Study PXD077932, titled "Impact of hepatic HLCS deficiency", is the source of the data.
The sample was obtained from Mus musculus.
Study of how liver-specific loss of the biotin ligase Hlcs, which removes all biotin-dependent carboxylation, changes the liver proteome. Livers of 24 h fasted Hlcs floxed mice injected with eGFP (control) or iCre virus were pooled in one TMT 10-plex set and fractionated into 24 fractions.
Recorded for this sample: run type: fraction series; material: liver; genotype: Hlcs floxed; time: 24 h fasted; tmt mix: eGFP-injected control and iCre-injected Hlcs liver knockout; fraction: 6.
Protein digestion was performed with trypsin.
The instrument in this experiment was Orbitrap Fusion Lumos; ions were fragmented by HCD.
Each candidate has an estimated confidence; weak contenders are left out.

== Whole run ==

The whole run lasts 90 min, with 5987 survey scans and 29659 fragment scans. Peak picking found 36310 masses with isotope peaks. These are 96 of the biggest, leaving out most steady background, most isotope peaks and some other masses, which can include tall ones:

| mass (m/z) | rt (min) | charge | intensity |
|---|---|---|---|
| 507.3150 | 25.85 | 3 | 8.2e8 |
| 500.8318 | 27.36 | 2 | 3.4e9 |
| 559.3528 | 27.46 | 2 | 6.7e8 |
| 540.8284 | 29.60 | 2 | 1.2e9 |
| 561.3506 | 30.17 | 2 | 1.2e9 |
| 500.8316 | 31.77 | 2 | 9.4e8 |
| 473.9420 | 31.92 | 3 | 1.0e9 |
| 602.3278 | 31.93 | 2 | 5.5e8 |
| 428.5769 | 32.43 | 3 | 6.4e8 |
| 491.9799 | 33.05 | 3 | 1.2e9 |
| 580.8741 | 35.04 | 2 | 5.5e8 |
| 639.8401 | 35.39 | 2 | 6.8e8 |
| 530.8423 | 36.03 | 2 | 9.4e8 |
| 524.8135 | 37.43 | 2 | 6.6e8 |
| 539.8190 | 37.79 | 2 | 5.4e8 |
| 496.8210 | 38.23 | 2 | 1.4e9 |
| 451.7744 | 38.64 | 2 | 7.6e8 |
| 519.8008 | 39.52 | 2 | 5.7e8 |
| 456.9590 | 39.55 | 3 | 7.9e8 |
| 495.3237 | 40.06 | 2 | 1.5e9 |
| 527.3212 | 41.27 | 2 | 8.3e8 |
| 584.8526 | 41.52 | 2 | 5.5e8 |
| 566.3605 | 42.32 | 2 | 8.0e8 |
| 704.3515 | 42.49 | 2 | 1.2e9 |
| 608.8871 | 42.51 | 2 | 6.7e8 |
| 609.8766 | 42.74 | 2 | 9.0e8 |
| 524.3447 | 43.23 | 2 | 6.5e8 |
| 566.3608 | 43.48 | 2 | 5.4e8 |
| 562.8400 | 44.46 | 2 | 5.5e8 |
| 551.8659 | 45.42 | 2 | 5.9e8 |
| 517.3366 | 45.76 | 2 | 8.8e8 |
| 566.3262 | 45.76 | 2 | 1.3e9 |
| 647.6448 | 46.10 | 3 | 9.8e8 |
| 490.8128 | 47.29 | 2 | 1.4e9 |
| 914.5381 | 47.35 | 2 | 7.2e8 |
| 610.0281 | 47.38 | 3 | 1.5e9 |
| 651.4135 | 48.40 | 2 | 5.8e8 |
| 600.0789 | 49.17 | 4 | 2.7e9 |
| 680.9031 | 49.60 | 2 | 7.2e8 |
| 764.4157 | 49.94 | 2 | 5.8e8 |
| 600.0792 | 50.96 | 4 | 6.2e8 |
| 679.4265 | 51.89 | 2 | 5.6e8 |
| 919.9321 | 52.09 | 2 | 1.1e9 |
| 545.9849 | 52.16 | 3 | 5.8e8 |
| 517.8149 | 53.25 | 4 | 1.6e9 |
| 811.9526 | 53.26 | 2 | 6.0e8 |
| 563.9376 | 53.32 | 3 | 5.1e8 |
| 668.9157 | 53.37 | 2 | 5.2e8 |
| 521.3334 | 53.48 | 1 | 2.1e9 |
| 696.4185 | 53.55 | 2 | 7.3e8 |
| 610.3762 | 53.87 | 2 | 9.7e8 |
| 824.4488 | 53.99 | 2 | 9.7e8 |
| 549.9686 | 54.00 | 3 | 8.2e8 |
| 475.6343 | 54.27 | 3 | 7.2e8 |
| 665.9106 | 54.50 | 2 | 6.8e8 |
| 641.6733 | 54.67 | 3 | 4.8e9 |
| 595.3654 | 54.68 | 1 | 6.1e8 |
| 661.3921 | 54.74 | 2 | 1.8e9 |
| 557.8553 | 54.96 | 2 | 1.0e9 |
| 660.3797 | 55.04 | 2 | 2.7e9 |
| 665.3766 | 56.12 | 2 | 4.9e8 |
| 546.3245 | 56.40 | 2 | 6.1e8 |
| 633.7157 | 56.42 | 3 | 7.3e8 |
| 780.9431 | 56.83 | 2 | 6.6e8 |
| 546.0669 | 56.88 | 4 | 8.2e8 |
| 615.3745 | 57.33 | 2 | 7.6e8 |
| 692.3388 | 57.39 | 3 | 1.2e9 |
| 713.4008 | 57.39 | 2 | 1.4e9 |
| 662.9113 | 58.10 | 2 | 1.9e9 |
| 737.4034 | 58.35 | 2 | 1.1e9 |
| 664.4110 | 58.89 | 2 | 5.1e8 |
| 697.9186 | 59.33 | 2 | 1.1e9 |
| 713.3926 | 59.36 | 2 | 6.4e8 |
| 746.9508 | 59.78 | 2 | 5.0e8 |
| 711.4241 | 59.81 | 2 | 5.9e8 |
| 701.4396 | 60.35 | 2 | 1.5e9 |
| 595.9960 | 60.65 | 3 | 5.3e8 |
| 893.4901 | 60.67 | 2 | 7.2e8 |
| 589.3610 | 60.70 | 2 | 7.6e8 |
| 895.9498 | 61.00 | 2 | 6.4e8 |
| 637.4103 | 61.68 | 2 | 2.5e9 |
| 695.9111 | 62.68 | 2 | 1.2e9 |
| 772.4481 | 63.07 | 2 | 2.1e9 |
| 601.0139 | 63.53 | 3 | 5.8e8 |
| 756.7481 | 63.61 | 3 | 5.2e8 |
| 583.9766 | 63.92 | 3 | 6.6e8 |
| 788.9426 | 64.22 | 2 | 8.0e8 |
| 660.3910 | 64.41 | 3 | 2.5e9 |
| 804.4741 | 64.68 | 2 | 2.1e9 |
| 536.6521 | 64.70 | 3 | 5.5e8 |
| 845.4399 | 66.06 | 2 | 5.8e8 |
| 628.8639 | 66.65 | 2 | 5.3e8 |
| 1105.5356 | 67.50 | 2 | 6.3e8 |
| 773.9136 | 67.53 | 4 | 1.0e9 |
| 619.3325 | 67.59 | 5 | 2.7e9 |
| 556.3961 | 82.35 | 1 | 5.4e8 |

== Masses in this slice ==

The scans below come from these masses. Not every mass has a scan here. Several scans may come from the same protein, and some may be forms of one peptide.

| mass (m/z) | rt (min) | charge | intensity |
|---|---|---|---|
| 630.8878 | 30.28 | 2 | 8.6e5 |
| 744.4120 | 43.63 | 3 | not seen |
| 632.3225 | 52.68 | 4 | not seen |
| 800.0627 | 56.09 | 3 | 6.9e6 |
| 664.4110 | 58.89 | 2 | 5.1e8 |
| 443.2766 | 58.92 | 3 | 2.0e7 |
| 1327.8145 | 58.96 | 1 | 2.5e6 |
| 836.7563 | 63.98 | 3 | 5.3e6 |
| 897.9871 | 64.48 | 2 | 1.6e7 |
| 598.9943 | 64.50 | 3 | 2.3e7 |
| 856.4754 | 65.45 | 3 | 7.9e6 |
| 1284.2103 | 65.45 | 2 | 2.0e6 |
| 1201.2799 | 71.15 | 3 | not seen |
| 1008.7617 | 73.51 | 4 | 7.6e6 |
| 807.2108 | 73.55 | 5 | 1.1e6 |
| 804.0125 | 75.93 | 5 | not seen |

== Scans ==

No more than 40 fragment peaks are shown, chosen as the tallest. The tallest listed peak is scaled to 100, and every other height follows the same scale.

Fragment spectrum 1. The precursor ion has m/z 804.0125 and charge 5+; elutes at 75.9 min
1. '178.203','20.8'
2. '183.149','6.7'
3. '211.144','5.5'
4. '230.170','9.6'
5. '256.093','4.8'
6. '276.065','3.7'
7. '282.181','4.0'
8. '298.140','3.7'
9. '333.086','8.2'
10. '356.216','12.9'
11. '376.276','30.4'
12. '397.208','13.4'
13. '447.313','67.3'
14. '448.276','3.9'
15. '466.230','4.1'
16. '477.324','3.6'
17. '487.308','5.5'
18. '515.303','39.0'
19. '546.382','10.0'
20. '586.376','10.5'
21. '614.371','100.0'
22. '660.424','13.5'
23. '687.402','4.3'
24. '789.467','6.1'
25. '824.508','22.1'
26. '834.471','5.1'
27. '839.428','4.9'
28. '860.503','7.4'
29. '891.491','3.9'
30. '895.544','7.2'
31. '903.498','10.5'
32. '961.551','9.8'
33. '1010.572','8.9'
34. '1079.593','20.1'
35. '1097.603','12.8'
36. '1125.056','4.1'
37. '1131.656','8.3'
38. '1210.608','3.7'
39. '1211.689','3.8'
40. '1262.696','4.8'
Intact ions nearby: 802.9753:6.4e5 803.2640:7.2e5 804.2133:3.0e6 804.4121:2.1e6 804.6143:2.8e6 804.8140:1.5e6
What each peak is: 376.28 (y1 +K(tmt)); 447.31 (y2 +A); 546.38 (y3 +V); 660.42 (y4 +N); 789.47 (y5 +E); 860.50 (y6 +A); 961.55 (y7 +T); 1131.66 (y9 +GI); 1262.70 (y10 +M); 515.30 (b3 +(tmt)-VGE); 614.37 (b4 +V); 824.51 (b6 +PL); 895.54 (b7 +A); 1010.57 (b8 +D); 1097.60 (b9 +S); 1079.59 (b9-H2O); 487.31 (a3); 586.38 (a4); 183.15 (PL-CO internal); 211.14 (PL internal); 276.07 (C(cam)D internal); 282.18 (PLA internal); 333.09 (C(cam)DG internal); 397.21 (PLAD internal); 230.17 (whole tag)
Proposed sequence: (tmt)-VGEVPLADSILC(cam)DGLTDAFHNYHMGITAENVAK(tmt)
Certainty: fairly high
Not ruled out: none found
Source protein: a variant or close relative of Acetyl-CoA acetyltransferase, cytosolic (Acat2, Q8CAY6)

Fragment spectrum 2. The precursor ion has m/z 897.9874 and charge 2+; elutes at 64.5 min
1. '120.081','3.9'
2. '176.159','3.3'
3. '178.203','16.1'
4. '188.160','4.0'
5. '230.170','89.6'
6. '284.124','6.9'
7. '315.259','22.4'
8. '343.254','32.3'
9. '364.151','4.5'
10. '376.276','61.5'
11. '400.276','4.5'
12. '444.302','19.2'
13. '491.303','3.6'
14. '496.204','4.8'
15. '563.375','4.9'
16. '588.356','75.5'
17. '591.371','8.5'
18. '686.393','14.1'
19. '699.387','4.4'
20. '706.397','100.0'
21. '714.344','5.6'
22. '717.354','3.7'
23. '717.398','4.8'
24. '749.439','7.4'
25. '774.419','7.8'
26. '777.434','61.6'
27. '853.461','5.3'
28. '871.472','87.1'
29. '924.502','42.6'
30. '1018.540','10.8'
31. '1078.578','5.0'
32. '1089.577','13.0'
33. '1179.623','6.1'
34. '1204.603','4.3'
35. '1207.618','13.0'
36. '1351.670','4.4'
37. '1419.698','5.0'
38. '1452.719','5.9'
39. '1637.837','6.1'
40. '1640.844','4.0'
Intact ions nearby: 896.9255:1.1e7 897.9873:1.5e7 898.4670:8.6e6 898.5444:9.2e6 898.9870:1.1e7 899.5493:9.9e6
What each peak is: 376.28 (y1 +K(tmt)); 491.30 (y2 +D); 588.36 (y3 +P); 717.40 (y4 +E); 774.42 (y5 +G); 871.47 (y6 +P); 1018.54 (y7 +F); 1089.58 (y8 +A); 1204.60 (y9 +D); 1351.67 (y10 +F); 1452.72 (y11 +T); 343.25 (b1 +(tmt)-I); 444.30 (b2 +T); 591.37 (b3 +F); 706.40 (b4 +D); 777.43 (b5 +A); 924.50 (b6 +F); 1078.58 (b8 +PG); 1207.62 (b9 +E); 1419.70 (b11 +PD); 699.39 (y4-H2O); 853.46 (y6-H2O); 315.26 (a1); 563.38 (a3); 749.44 (a5); 1179.62 (a9); 284.12 (PGE internal); 364.15 (TFD internal); 496.20 (PGEPD internal); 120.08 (immonium F); 230.17 (whole tag)
Proposed sequence: (tmt)-ITFDAFPGEPDK(tmt)
Certainty: high
Not ruled out: none found
Source protein: Aminoacyl tRNA synthase complex-interacting multifunctional protein 1 (Aimp1, P31230)

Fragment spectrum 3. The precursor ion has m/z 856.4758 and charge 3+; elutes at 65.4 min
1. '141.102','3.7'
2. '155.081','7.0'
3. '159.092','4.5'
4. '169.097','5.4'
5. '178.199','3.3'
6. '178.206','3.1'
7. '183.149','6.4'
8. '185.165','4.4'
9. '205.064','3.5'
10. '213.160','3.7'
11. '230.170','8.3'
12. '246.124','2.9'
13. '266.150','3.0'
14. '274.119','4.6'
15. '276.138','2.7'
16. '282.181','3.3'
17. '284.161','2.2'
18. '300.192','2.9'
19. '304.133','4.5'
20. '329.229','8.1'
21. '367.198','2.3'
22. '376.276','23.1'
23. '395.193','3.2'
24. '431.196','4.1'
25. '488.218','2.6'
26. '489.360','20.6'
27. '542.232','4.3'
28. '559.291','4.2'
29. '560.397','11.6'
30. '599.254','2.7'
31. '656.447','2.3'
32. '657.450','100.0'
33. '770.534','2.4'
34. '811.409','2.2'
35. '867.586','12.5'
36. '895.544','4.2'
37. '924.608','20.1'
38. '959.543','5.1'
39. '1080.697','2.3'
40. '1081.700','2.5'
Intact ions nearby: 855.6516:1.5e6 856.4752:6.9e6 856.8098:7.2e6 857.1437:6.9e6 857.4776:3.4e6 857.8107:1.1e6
What each peak is: 376.28 (y1 +K(tmt)); 489.36 (y2 +I); 560.40 (y3 +A); 657.45 (y4 +P); 329.23 (y4(2+)); 770.53 (y5 +I); 867.59 (y6 +P); 924.61 (y7 +G); 1080.70 (y9 +GV); 213.16 (b2 +IV); 300.19 (b3 +S); 282.18 (b3-H2O); 811.41 (b8-H2O); 185.17 (a2); 141.10 (PA-CO internal); 155.08 (GP internal); 169.10 (PA internal); 205.06 (M(ox)G internal); 246.12 (SW-CO internal); 266.15 (PSV-H2O internal); 274.12 (SW internal); 284.16 (PSV internal); 304.13 (VM(ox)G internal); 431.20 (PSVM(ox) internal); 488.22 (PSVM(ox)G internal); 159.09 (immonium W); 230.17 (whole tag); 1081.70 (y9 iso1)
Proposed sequence: IVSWSQAGVEPSVM(ox)GVGPIPAIK(tmt)
Certainty: fairly high
Not ruled out: none found
Source protein: Acetyl-CoA acetyltransferase, cytosolic (Acat2, Q8CAY6)

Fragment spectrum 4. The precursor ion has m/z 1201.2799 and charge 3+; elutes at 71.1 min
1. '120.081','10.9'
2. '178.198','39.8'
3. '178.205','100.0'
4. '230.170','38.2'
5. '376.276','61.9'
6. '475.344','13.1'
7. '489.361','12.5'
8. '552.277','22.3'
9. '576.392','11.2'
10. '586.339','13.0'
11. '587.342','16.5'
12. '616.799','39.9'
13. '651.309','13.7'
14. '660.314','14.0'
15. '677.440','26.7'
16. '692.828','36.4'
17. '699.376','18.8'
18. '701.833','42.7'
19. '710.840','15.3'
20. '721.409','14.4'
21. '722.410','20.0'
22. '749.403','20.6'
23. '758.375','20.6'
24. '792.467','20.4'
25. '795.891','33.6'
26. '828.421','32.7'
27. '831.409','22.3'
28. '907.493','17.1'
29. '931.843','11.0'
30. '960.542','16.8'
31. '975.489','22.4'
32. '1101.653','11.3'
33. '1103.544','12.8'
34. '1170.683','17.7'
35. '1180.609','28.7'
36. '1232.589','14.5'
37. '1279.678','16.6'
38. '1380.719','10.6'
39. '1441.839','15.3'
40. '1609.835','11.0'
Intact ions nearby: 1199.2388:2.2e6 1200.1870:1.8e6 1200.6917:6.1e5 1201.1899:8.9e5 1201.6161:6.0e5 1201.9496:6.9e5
What each peak is: 376.28 (y1 +K(tmt)); 475.34 (y2 +V); 576.39 (y3 +T); 677.44 (y4 +T); 792.47 (y5 +D); 907.49 (y6 +D); 1180.61 (y8 +C(cam)L); 1279.68 (y9 +V); 1380.72 (y10 +T); 1609.84 (y12 +TQ); 699.38 (b4); 828.42 (b5 +E); 975.49 (b6 +F); 1103.54 (b7 +Q); 552.28 (b7(2+)); 1232.59 (b8 +E); 616.80 (b8(2+)); 660.31 (b9(2+) +S); 710.84 (b10(2+) +T); 795.89 (b12(2+) +IG); 831.41 (b13(2+) +A); 651.31 (b9-H2O(2+)); 701.83 (b10-H2O(2+)); 758.38 (b11-H2O(2+)); 120.08 (immonium F); 230.17 (whole tag)
Proposed sequence: (tmt)-GQFHEFQESTIGAAFLTQTVC(cam)LDDTTVK(tmt)
Certainty: high
Not ruled out: none found
Source protein: Ras-related protein Rab-5A (Rab5a, Q9CQD1)

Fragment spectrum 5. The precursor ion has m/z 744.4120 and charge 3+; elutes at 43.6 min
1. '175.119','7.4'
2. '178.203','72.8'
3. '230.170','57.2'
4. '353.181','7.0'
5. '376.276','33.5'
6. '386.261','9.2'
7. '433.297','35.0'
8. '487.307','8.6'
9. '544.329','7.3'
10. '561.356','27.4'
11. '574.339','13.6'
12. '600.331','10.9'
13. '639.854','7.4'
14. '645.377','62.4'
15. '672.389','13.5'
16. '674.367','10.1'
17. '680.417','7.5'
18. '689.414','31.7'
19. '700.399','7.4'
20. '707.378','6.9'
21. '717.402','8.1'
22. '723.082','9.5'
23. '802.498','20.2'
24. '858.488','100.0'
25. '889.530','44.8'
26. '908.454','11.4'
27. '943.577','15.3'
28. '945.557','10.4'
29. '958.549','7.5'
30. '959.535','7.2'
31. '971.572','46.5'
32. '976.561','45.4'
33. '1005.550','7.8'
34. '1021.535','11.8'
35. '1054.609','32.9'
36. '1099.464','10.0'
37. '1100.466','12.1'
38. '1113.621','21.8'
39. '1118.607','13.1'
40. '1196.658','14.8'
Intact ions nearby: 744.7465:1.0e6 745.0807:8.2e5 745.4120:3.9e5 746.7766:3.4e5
What each peak is: 376.28 (y1 +K(tmt)); 433.30 (y2 +G); 561.36 (y3 +Q); 689.41 (y4 +Q); 802.50 (y5 +L); 889.53 (y6 +S); 976.56 (y7 +S); 1113.62 (y8 +H); 386.26 (b2 +(tmt)-GV); 487.31 (b3 +T); 574.34 (b4 +S); 645.38 (b5 +A); 858.49 (b7 +VN); 971.57 (b8 +I); 1118.61 (b9 +M(ox)); 544.33 (y3-NH3); 672.39 (y4-NH3); 958.55 (y7-H2O); 959.54 (y7-NH3); 1196.66 (y9-CH4SO); 1054.61 (b9-CH4SO); 943.58 (a8); 723.08 (prec-CH4SO(3+)); 230.17 (whole tag)
Proposed sequence: (tmt)-GVTSAVNIM(ox)HSSLQQGK(tmt)
Certainty: high
Not ruled out: none found
Source protein: Conserved oligomeric Golgi complex subunit 4 (Cog4, Q8R1U1)

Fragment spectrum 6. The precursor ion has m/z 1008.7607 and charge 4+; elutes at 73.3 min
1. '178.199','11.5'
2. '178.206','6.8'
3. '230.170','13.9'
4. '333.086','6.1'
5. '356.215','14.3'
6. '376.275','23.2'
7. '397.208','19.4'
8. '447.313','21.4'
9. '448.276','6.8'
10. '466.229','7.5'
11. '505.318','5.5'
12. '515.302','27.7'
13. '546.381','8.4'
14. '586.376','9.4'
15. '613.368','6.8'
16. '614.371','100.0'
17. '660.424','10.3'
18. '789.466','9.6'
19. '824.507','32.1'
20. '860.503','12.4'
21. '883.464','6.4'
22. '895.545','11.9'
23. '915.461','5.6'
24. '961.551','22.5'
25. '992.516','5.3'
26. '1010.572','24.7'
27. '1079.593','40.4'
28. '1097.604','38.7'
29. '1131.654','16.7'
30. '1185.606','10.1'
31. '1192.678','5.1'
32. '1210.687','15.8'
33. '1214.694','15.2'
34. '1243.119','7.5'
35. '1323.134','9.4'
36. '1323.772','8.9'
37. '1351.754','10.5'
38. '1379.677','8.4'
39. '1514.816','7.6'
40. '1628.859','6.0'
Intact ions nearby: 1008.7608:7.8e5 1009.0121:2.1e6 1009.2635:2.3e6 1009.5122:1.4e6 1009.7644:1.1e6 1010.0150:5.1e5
Against scan 1, the neutral mass is about 15.99 Da heavier. Shared peaks include scan 1's y1, y2, y3, y4, y5, y6, y7 and y9.
What each peak is: 376.28 (y1 +K(tmt)); 447.31 (y2 +A); 546.38 (y3 +V); 660.42 (y4 +N); 789.47 (y5 +E); 860.50 (y6 +A); 961.55 (y7 +T); 1131.65 (y9 +GI); 915.46 (y14(2+)); 515.30 (b3 +(tmt)-VGE); 614.37 (b4 +V); 824.51 (b6 +PL); 895.55 (b7 +A); 1010.57 (b8 +D); 1097.60 (b9 +S); 1210.69 (b10 +I); 1323.77 (b11 +L); 1214.69 (y10-CH4SO); 1351.75 (y11-CH4SO); 1514.82 (y12-CH4SO); 1628.86 (y13-CH4SO); 883.46 (y14-CH4SO(2+)); 1079.59 (b9-H2O); 1192.68 (b10-H2O); 586.38 (a4); 333.09 (C(cam)DG internal); 397.21 (PLAD internal); 230.17 (whole tag)
Proposed sequence: (tmt)-VGEVPLADSILC(cam)DGLTDAFHNYHM(ox)GITAENVAK(tmt)
Certainty: high
Not ruled out: none found
Source protein: a variant or close relative of Acetyl-CoA acetyltransferase, cytosolic (Acat2, Q8CAY6)

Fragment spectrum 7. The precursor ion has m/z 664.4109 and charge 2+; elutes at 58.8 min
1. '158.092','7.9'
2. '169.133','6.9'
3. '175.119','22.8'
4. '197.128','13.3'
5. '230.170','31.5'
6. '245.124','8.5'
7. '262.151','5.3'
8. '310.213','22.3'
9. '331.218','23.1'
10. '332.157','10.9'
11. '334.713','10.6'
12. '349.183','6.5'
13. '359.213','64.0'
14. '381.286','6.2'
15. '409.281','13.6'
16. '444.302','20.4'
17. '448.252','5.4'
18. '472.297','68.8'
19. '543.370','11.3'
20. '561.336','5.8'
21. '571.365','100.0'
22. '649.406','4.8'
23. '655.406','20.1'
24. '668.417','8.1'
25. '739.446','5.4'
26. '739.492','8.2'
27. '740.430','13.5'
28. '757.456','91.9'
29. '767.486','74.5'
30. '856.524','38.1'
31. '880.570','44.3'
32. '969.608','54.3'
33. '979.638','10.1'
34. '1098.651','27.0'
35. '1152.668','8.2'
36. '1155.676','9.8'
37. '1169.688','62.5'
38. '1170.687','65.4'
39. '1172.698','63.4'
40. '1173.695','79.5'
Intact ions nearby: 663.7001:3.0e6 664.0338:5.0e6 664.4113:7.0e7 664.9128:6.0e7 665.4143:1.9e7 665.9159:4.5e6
What each peak is: 175.12 (y1 +R); 262.15 (y2 +S); 349.18 (y3 +S); 448.25 (y4 +V); 561.34 (y5 +L); 757.46 (y7 +PV); 856.52 (y8 +V); 969.61 (y9 +I); 359.21 (b1 +(tmt)-E); 472.30 (b2 +I); 571.37 (b3 +V); 668.42 (b4 +P); 767.49 (b5 +V); 880.57 (b6 +L); 979.64 (b7 +V); 158.09 (y1-NH3); 245.12 (y2-NH3); 332.16 (y3-NH3); 739.45 (y7-H2O); 740.43 (y7-NH3); 331.22 (a1); 444.30 (a2); 543.37 (a3); 739.49 (a5); 655.41 (prec-H2O(2+)); 169.13 (VP-CO internal); 197.13 (VP internal); 310.21 (IVP internal); 409.28 (IVPV internal); 230.17 (whole tag)
Proposed sequence: (tmt)-EIVPVLVSSR
Certainty: high
Not ruled out: none found
Source protein: Acetyl-CoA acetyltransferase, cytosolic (Acat2, Q8CAY6)

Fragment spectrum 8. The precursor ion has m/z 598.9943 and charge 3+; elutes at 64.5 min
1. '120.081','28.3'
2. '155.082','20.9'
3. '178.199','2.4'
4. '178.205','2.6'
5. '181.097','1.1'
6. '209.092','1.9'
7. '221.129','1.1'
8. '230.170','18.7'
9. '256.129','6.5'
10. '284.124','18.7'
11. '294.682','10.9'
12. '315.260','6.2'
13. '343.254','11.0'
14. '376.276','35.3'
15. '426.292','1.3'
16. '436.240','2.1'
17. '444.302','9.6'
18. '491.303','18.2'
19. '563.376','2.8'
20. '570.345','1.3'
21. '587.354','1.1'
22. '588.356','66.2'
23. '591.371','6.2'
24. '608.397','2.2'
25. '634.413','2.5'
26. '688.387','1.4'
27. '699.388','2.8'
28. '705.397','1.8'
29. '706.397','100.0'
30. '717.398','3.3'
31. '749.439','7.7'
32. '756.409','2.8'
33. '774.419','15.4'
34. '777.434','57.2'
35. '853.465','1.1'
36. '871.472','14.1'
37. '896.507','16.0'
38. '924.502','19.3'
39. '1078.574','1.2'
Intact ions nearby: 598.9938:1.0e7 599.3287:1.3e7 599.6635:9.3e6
Same neutral mass as scan 2, at another charge and at about the same time. Recurring here: scan 2's b6, b8, y1, y2, y3, y4, y5 and y6.
What each peak is: 376.28 (y1 +K(tmt)); 491.30 (y2 +D); 588.36 (y3 +P); 294.68 (y3(2+)); 717.40 (y4 +E); 774.42 (y5 +G); 871.47 (y6 +P); 436.24 (y6(2+)); 343.25 (b1 +(tmt)-I); 444.30 (b2 +T); 591.37 (b3 +F); 706.40 (b4 +D); 777.43 (b5 +A); 924.50 (b6 +F); 1078.57 (b8 +PG); 570.35 (y3-H2O); 699.39 (y4-H2O); 756.41 (y5-H2O); 853.47 (y6-H2O); 426.29 (b2-H2O); 688.39 (b4-H2O); 315.26 (a1); 563.38 (a3); 749.44 (a5); 896.51 (a6); 155.08 (PG internal); 284.12 (PGE internal); 120.08 (immonium F); 230.17 (whole tag)
Proposed sequence: (tmt)-ITFDAFPGEPDK(tmt)
Certainty: high
Not ruled out: none found
Source protein: Aminoacyl tRNA synthase complex-interacting multifunctional protein 1 (Aimp1, P31230)

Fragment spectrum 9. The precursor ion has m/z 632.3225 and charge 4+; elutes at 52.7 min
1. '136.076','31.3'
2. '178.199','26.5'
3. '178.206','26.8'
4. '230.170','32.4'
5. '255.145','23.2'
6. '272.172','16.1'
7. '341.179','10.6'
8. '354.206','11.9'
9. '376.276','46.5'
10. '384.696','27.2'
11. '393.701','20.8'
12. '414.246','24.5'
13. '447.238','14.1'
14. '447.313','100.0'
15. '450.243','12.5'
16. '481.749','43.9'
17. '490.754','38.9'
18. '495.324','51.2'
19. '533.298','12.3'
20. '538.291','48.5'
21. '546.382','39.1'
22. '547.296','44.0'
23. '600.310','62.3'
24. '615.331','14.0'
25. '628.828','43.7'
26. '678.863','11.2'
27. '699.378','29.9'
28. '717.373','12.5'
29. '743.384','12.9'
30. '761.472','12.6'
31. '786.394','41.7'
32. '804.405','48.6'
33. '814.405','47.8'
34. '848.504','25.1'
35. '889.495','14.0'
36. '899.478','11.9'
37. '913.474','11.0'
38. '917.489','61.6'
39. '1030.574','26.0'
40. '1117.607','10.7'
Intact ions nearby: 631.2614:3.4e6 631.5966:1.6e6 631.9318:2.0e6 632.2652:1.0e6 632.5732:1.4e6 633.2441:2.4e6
What each peak is: 272.17 (y2 +PR); 414.25 (y4 +AA); 600.31 (y6 +GE); 699.38 (y7 +V); 814.41 (y8 +D); 913.47 (y9 +V); 495.32 (b2 +K(tmt)H); 354.21 (b4(2+) +PD); 447.24 (b6(2+) +AD); 490.75 (b7(2+) +S); 547.30 (b8(2+) +L); 628.83 (b9(2+) +Y); 255.15 (y2-NH3); 481.75 (b7-H2O(2+)); 538.29 (b8-H2O(2+)); 136.08 (immonium Y); 230.17 (whole tag)
Proposed sequence: K(tmt)HPDADSLYVEEVDVGEAAPR
Certainty: fairly high
Not ruled out: (tmt)-KHPDADSLYVEEVDVGEAAPR (very low)
Same sequence; the site is what is uncertain.
Source protein: Aminoacyl tRNA synthase complex-interacting multifunctional protein 1 (Aimp1, P31230)

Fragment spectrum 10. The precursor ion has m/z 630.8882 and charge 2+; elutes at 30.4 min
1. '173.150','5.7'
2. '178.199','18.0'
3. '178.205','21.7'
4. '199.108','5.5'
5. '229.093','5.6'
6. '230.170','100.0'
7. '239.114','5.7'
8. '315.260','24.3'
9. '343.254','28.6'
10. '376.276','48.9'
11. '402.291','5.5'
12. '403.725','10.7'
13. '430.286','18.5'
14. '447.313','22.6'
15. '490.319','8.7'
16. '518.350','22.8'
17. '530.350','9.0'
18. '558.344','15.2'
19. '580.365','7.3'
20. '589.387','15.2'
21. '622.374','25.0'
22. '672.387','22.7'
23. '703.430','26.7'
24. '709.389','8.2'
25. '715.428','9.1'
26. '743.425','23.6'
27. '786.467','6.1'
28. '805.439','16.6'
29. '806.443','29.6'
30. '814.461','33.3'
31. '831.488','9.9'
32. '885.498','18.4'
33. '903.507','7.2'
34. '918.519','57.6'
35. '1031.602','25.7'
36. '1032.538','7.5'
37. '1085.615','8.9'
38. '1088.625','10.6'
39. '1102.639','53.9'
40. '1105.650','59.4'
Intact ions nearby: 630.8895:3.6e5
What each peak is: 376.28 (y1 +K(tmt)); 447.31 (y2 +A); 518.35 (y3 +A); 589.39 (y4 +A); 703.43 (y5 +N); 831.49 (y6 +Q); 918.52 (y7 +S); 343.25 (b1 +(tmt)-L); 430.29 (b2 +S); 558.34 (b3 +Q); 672.39 (b4 +N); 743.43 (b5 +A); 814.46 (b6 +A); 885.50 (b7 +A); 315.26 (a1); 402.29 (a2); 530.35 (a3); 715.43 (a5); 786.47 (a6); 622.37 (prec-NH3(2+)); 230.17 (whole tag)
Proposed sequence: (tmt)-LSQNAAAK(tmt)
Certainty: high
Not ruled out: none found
Source protein: Large ribosomal subunit protein mL65 (Mrps30, Q9D0G0)

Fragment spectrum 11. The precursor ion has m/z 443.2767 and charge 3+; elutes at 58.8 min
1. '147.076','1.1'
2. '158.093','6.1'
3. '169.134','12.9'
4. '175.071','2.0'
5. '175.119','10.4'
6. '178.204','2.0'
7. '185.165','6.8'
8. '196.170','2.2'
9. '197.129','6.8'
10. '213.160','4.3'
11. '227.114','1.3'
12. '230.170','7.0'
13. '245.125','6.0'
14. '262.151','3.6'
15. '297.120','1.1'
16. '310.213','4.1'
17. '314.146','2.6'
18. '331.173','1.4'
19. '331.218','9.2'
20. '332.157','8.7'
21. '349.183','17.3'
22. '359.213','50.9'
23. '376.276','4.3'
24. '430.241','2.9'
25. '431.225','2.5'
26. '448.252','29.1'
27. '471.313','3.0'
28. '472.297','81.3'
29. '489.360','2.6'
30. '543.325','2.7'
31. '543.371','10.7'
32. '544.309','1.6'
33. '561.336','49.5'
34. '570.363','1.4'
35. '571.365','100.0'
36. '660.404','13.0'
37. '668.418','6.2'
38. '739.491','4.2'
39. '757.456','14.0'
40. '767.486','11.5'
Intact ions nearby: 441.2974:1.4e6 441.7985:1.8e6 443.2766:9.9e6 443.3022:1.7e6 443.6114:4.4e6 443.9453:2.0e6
The same neutral mass as scan 7, in a different charge state and at about the same time. Recurring here: that scan's b4, b5, y1, y2, y3, y4, y5 and y7.
What each peak is: 175.12 (y1 +R); 262.15 (y2 +S); 349.18 (y3 +S); 448.25 (y4 +V); 561.34 (y5 +L); 660.40 (y6 +V); 757.46 (y7 +P); 359.21 (b1 +(tmt)-E); 472.30 (b2 +I); 571.37 (b3 +V); 668.42 (b4 +P); 767.49 (b5 +V); 158.09 (y1-NH3); 245.13 (y2-NH3); 331.17 (y3-H2O); 332.16 (y3-NH3); 430.24 (y4-H2O); 431.23 (y4-NH3); 543.33 (y5-H2O); 544.31 (y5-NH3); 331.22 (a1); 543.37 (a3); 739.49 (a5); 147.08 (SS-CO internal); 169.13 (VP-CO internal); 175.07 (SS internal); 185.17 (IV-CO internal); 197.13 (VP internal); 213.16 (IV internal); 310.21 (IVP internal); 230.17 (whole tag)
Proposed sequence: (tmt)-EIVPVLVSSR
Certainty: high
Not ruled out: none found
Source protein: Acetyl-CoA acetyltransferase, cytosolic (Acat2, Q8CAY6)

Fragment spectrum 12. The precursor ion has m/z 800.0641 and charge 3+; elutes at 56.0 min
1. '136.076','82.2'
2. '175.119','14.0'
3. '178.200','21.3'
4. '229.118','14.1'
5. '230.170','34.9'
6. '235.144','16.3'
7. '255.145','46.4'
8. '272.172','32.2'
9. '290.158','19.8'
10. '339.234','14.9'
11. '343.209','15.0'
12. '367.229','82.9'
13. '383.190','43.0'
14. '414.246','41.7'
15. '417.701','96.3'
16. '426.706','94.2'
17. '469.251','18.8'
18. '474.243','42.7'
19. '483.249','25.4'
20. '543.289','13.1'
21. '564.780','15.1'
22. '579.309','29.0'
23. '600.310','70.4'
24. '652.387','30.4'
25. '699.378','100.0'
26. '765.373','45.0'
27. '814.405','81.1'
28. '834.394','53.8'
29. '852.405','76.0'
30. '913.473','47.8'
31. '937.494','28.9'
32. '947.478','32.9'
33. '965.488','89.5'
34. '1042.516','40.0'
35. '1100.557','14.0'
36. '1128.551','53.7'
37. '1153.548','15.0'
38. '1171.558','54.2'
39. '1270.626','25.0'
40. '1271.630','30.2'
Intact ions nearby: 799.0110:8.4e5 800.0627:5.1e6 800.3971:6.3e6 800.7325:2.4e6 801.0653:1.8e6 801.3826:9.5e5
Relative to scan 9, the neutral mass is about 128.09 Da lighter. Shared peaks include scan 9's y2, y4, y6, y7, y8 and y9. Moved by the same mass, divided by the ion's charge: that scan's b2 to 367.23 (b1 here), b4(2+) to 290.16 (b3(2+) here), b6(2+) to 383.19 (b5(2+) here), b7(2+) to 426.71 (b6(2+) here), b8(2+) to 483.25 (b7(2+) here).
What each peak is: 175.12 (y1 +R); 272.17 (y2 +P); 343.21 (y3 +A); 414.25 (y4 +A); 543.29 (y5 +E); 600.31 (y6 +G); 699.38 (y7 +V); 814.41 (y8 +D); 913.47 (y9 +V); 1042.52 (y10 +E); 1171.56 (y11 +E); 1270.63 (y12 +V); 367.23 (b1 +(tmt)-H); 579.31 (b3 +PD); 290.16 (b3(2+)); 765.37 (b5 +AD); 383.19 (b5(2+)); 852.41 (b6 +S); 426.71 (b6(2+)); 965.49 (b7 +L); 483.25 (b7(2+)); 1128.55 (b8 +Y); 564.78 (b8(2+)); 255.15 (y2-NH3); 1153.55 (y11-H2O); 834.39 (b6-H2O); 417.70 (b6-H2O(2+)); 947.48 (b7-H2O); 474.24 (b7-H2O(2+)); 339.23 (a1); 937.49 (a7); 1100.56 (a8); 229.12 (VE internal); 136.08 (immonium Y); 230.17 (whole tag); 1271.63 (y12 iso1)
Proposed sequence: (tmt)-HPDADSLYVEEVDVGEAAPR
Certainty: high
Not ruled out: none found
Source protein: Aminoacyl tRNA synthase complex-interacting multifunctional protein 1 (Aimp1, P31230)

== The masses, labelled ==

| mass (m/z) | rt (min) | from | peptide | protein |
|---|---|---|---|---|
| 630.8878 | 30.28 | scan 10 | (tmt)-LSQNAAAK(tmt) | Mrps30 |
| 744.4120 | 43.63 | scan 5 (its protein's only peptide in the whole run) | (tmt)-GVTSAVNIM(ox)HSSLQQGK(tmt) | Cog4 (rests on one peptide) |
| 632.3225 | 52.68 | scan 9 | K(tmt)HPDADSLYVEEVDVGEAAPR (site uncertain) | Aimp1 |
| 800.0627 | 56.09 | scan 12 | (tmt)-HPDADSLYVEEVDVGEAAPR | Aimp1 |
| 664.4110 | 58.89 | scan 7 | (tmt)-EIVPVLVSSR | Acat2 |
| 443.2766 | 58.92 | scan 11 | (tmt)-EIVPVLVSSR | Acat2 |
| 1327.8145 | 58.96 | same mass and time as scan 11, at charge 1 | (tmt)-EIVPVLVSSR | Acat2 |
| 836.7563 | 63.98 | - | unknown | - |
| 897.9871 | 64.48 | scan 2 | (tmt)-ITFDAFPGEPDK(tmt) | Aimp1 |
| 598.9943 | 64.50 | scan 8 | (tmt)-ITFDAFPGEPDK(tmt) | Aimp1 |
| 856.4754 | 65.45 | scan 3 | IVSWSQAGVEPSVM(ox)GVGPIPAIK(tmt) | Acat2 |
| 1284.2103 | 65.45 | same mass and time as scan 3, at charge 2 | IVSWSQAGVEPSVM(ox)GVGPIPAIK(tmt) | Acat2 |
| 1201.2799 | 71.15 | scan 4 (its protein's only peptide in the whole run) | (tmt)-GQFHEFQESTIGAAFLTQTVC(cam)LDDTTVK(tmt) | Rab5a (rests on one peptide) |
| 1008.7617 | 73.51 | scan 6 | (tmt)-VGEVPLADSILC(cam)DGLTDAFHNYHM(ox)GITAENVAK(tmt) | a variant or close relative of Acat2 |
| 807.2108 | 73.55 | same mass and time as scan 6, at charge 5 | (tmt)-VGEVPLADSILC(cam)DGLTDAFHNYHM(ox)GITAENVAK(tmt) | a variant or close relative of Acat2 |
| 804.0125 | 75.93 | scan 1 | (tmt)-VGEVPLADSILC(cam)DGLTDAFHNYHMGITAENVAK(tmt) | a variant or close relative of Acat2 |

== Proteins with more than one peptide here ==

- Scans 1, 3, 6, 7 and 11: 3 peptides of Acetyl-CoA acetyltransferase, cytosolic (Acat2, Q8CAY6) or of its close relatives.
- Scans 2, 8, 9 and 12: 3 peptides of Aminoacyl tRNA synthase complex-interacting multifunctional protein 1 (Aimp1, P31230). These scans cover residues 165-185 and 249-260 of its 310 residues.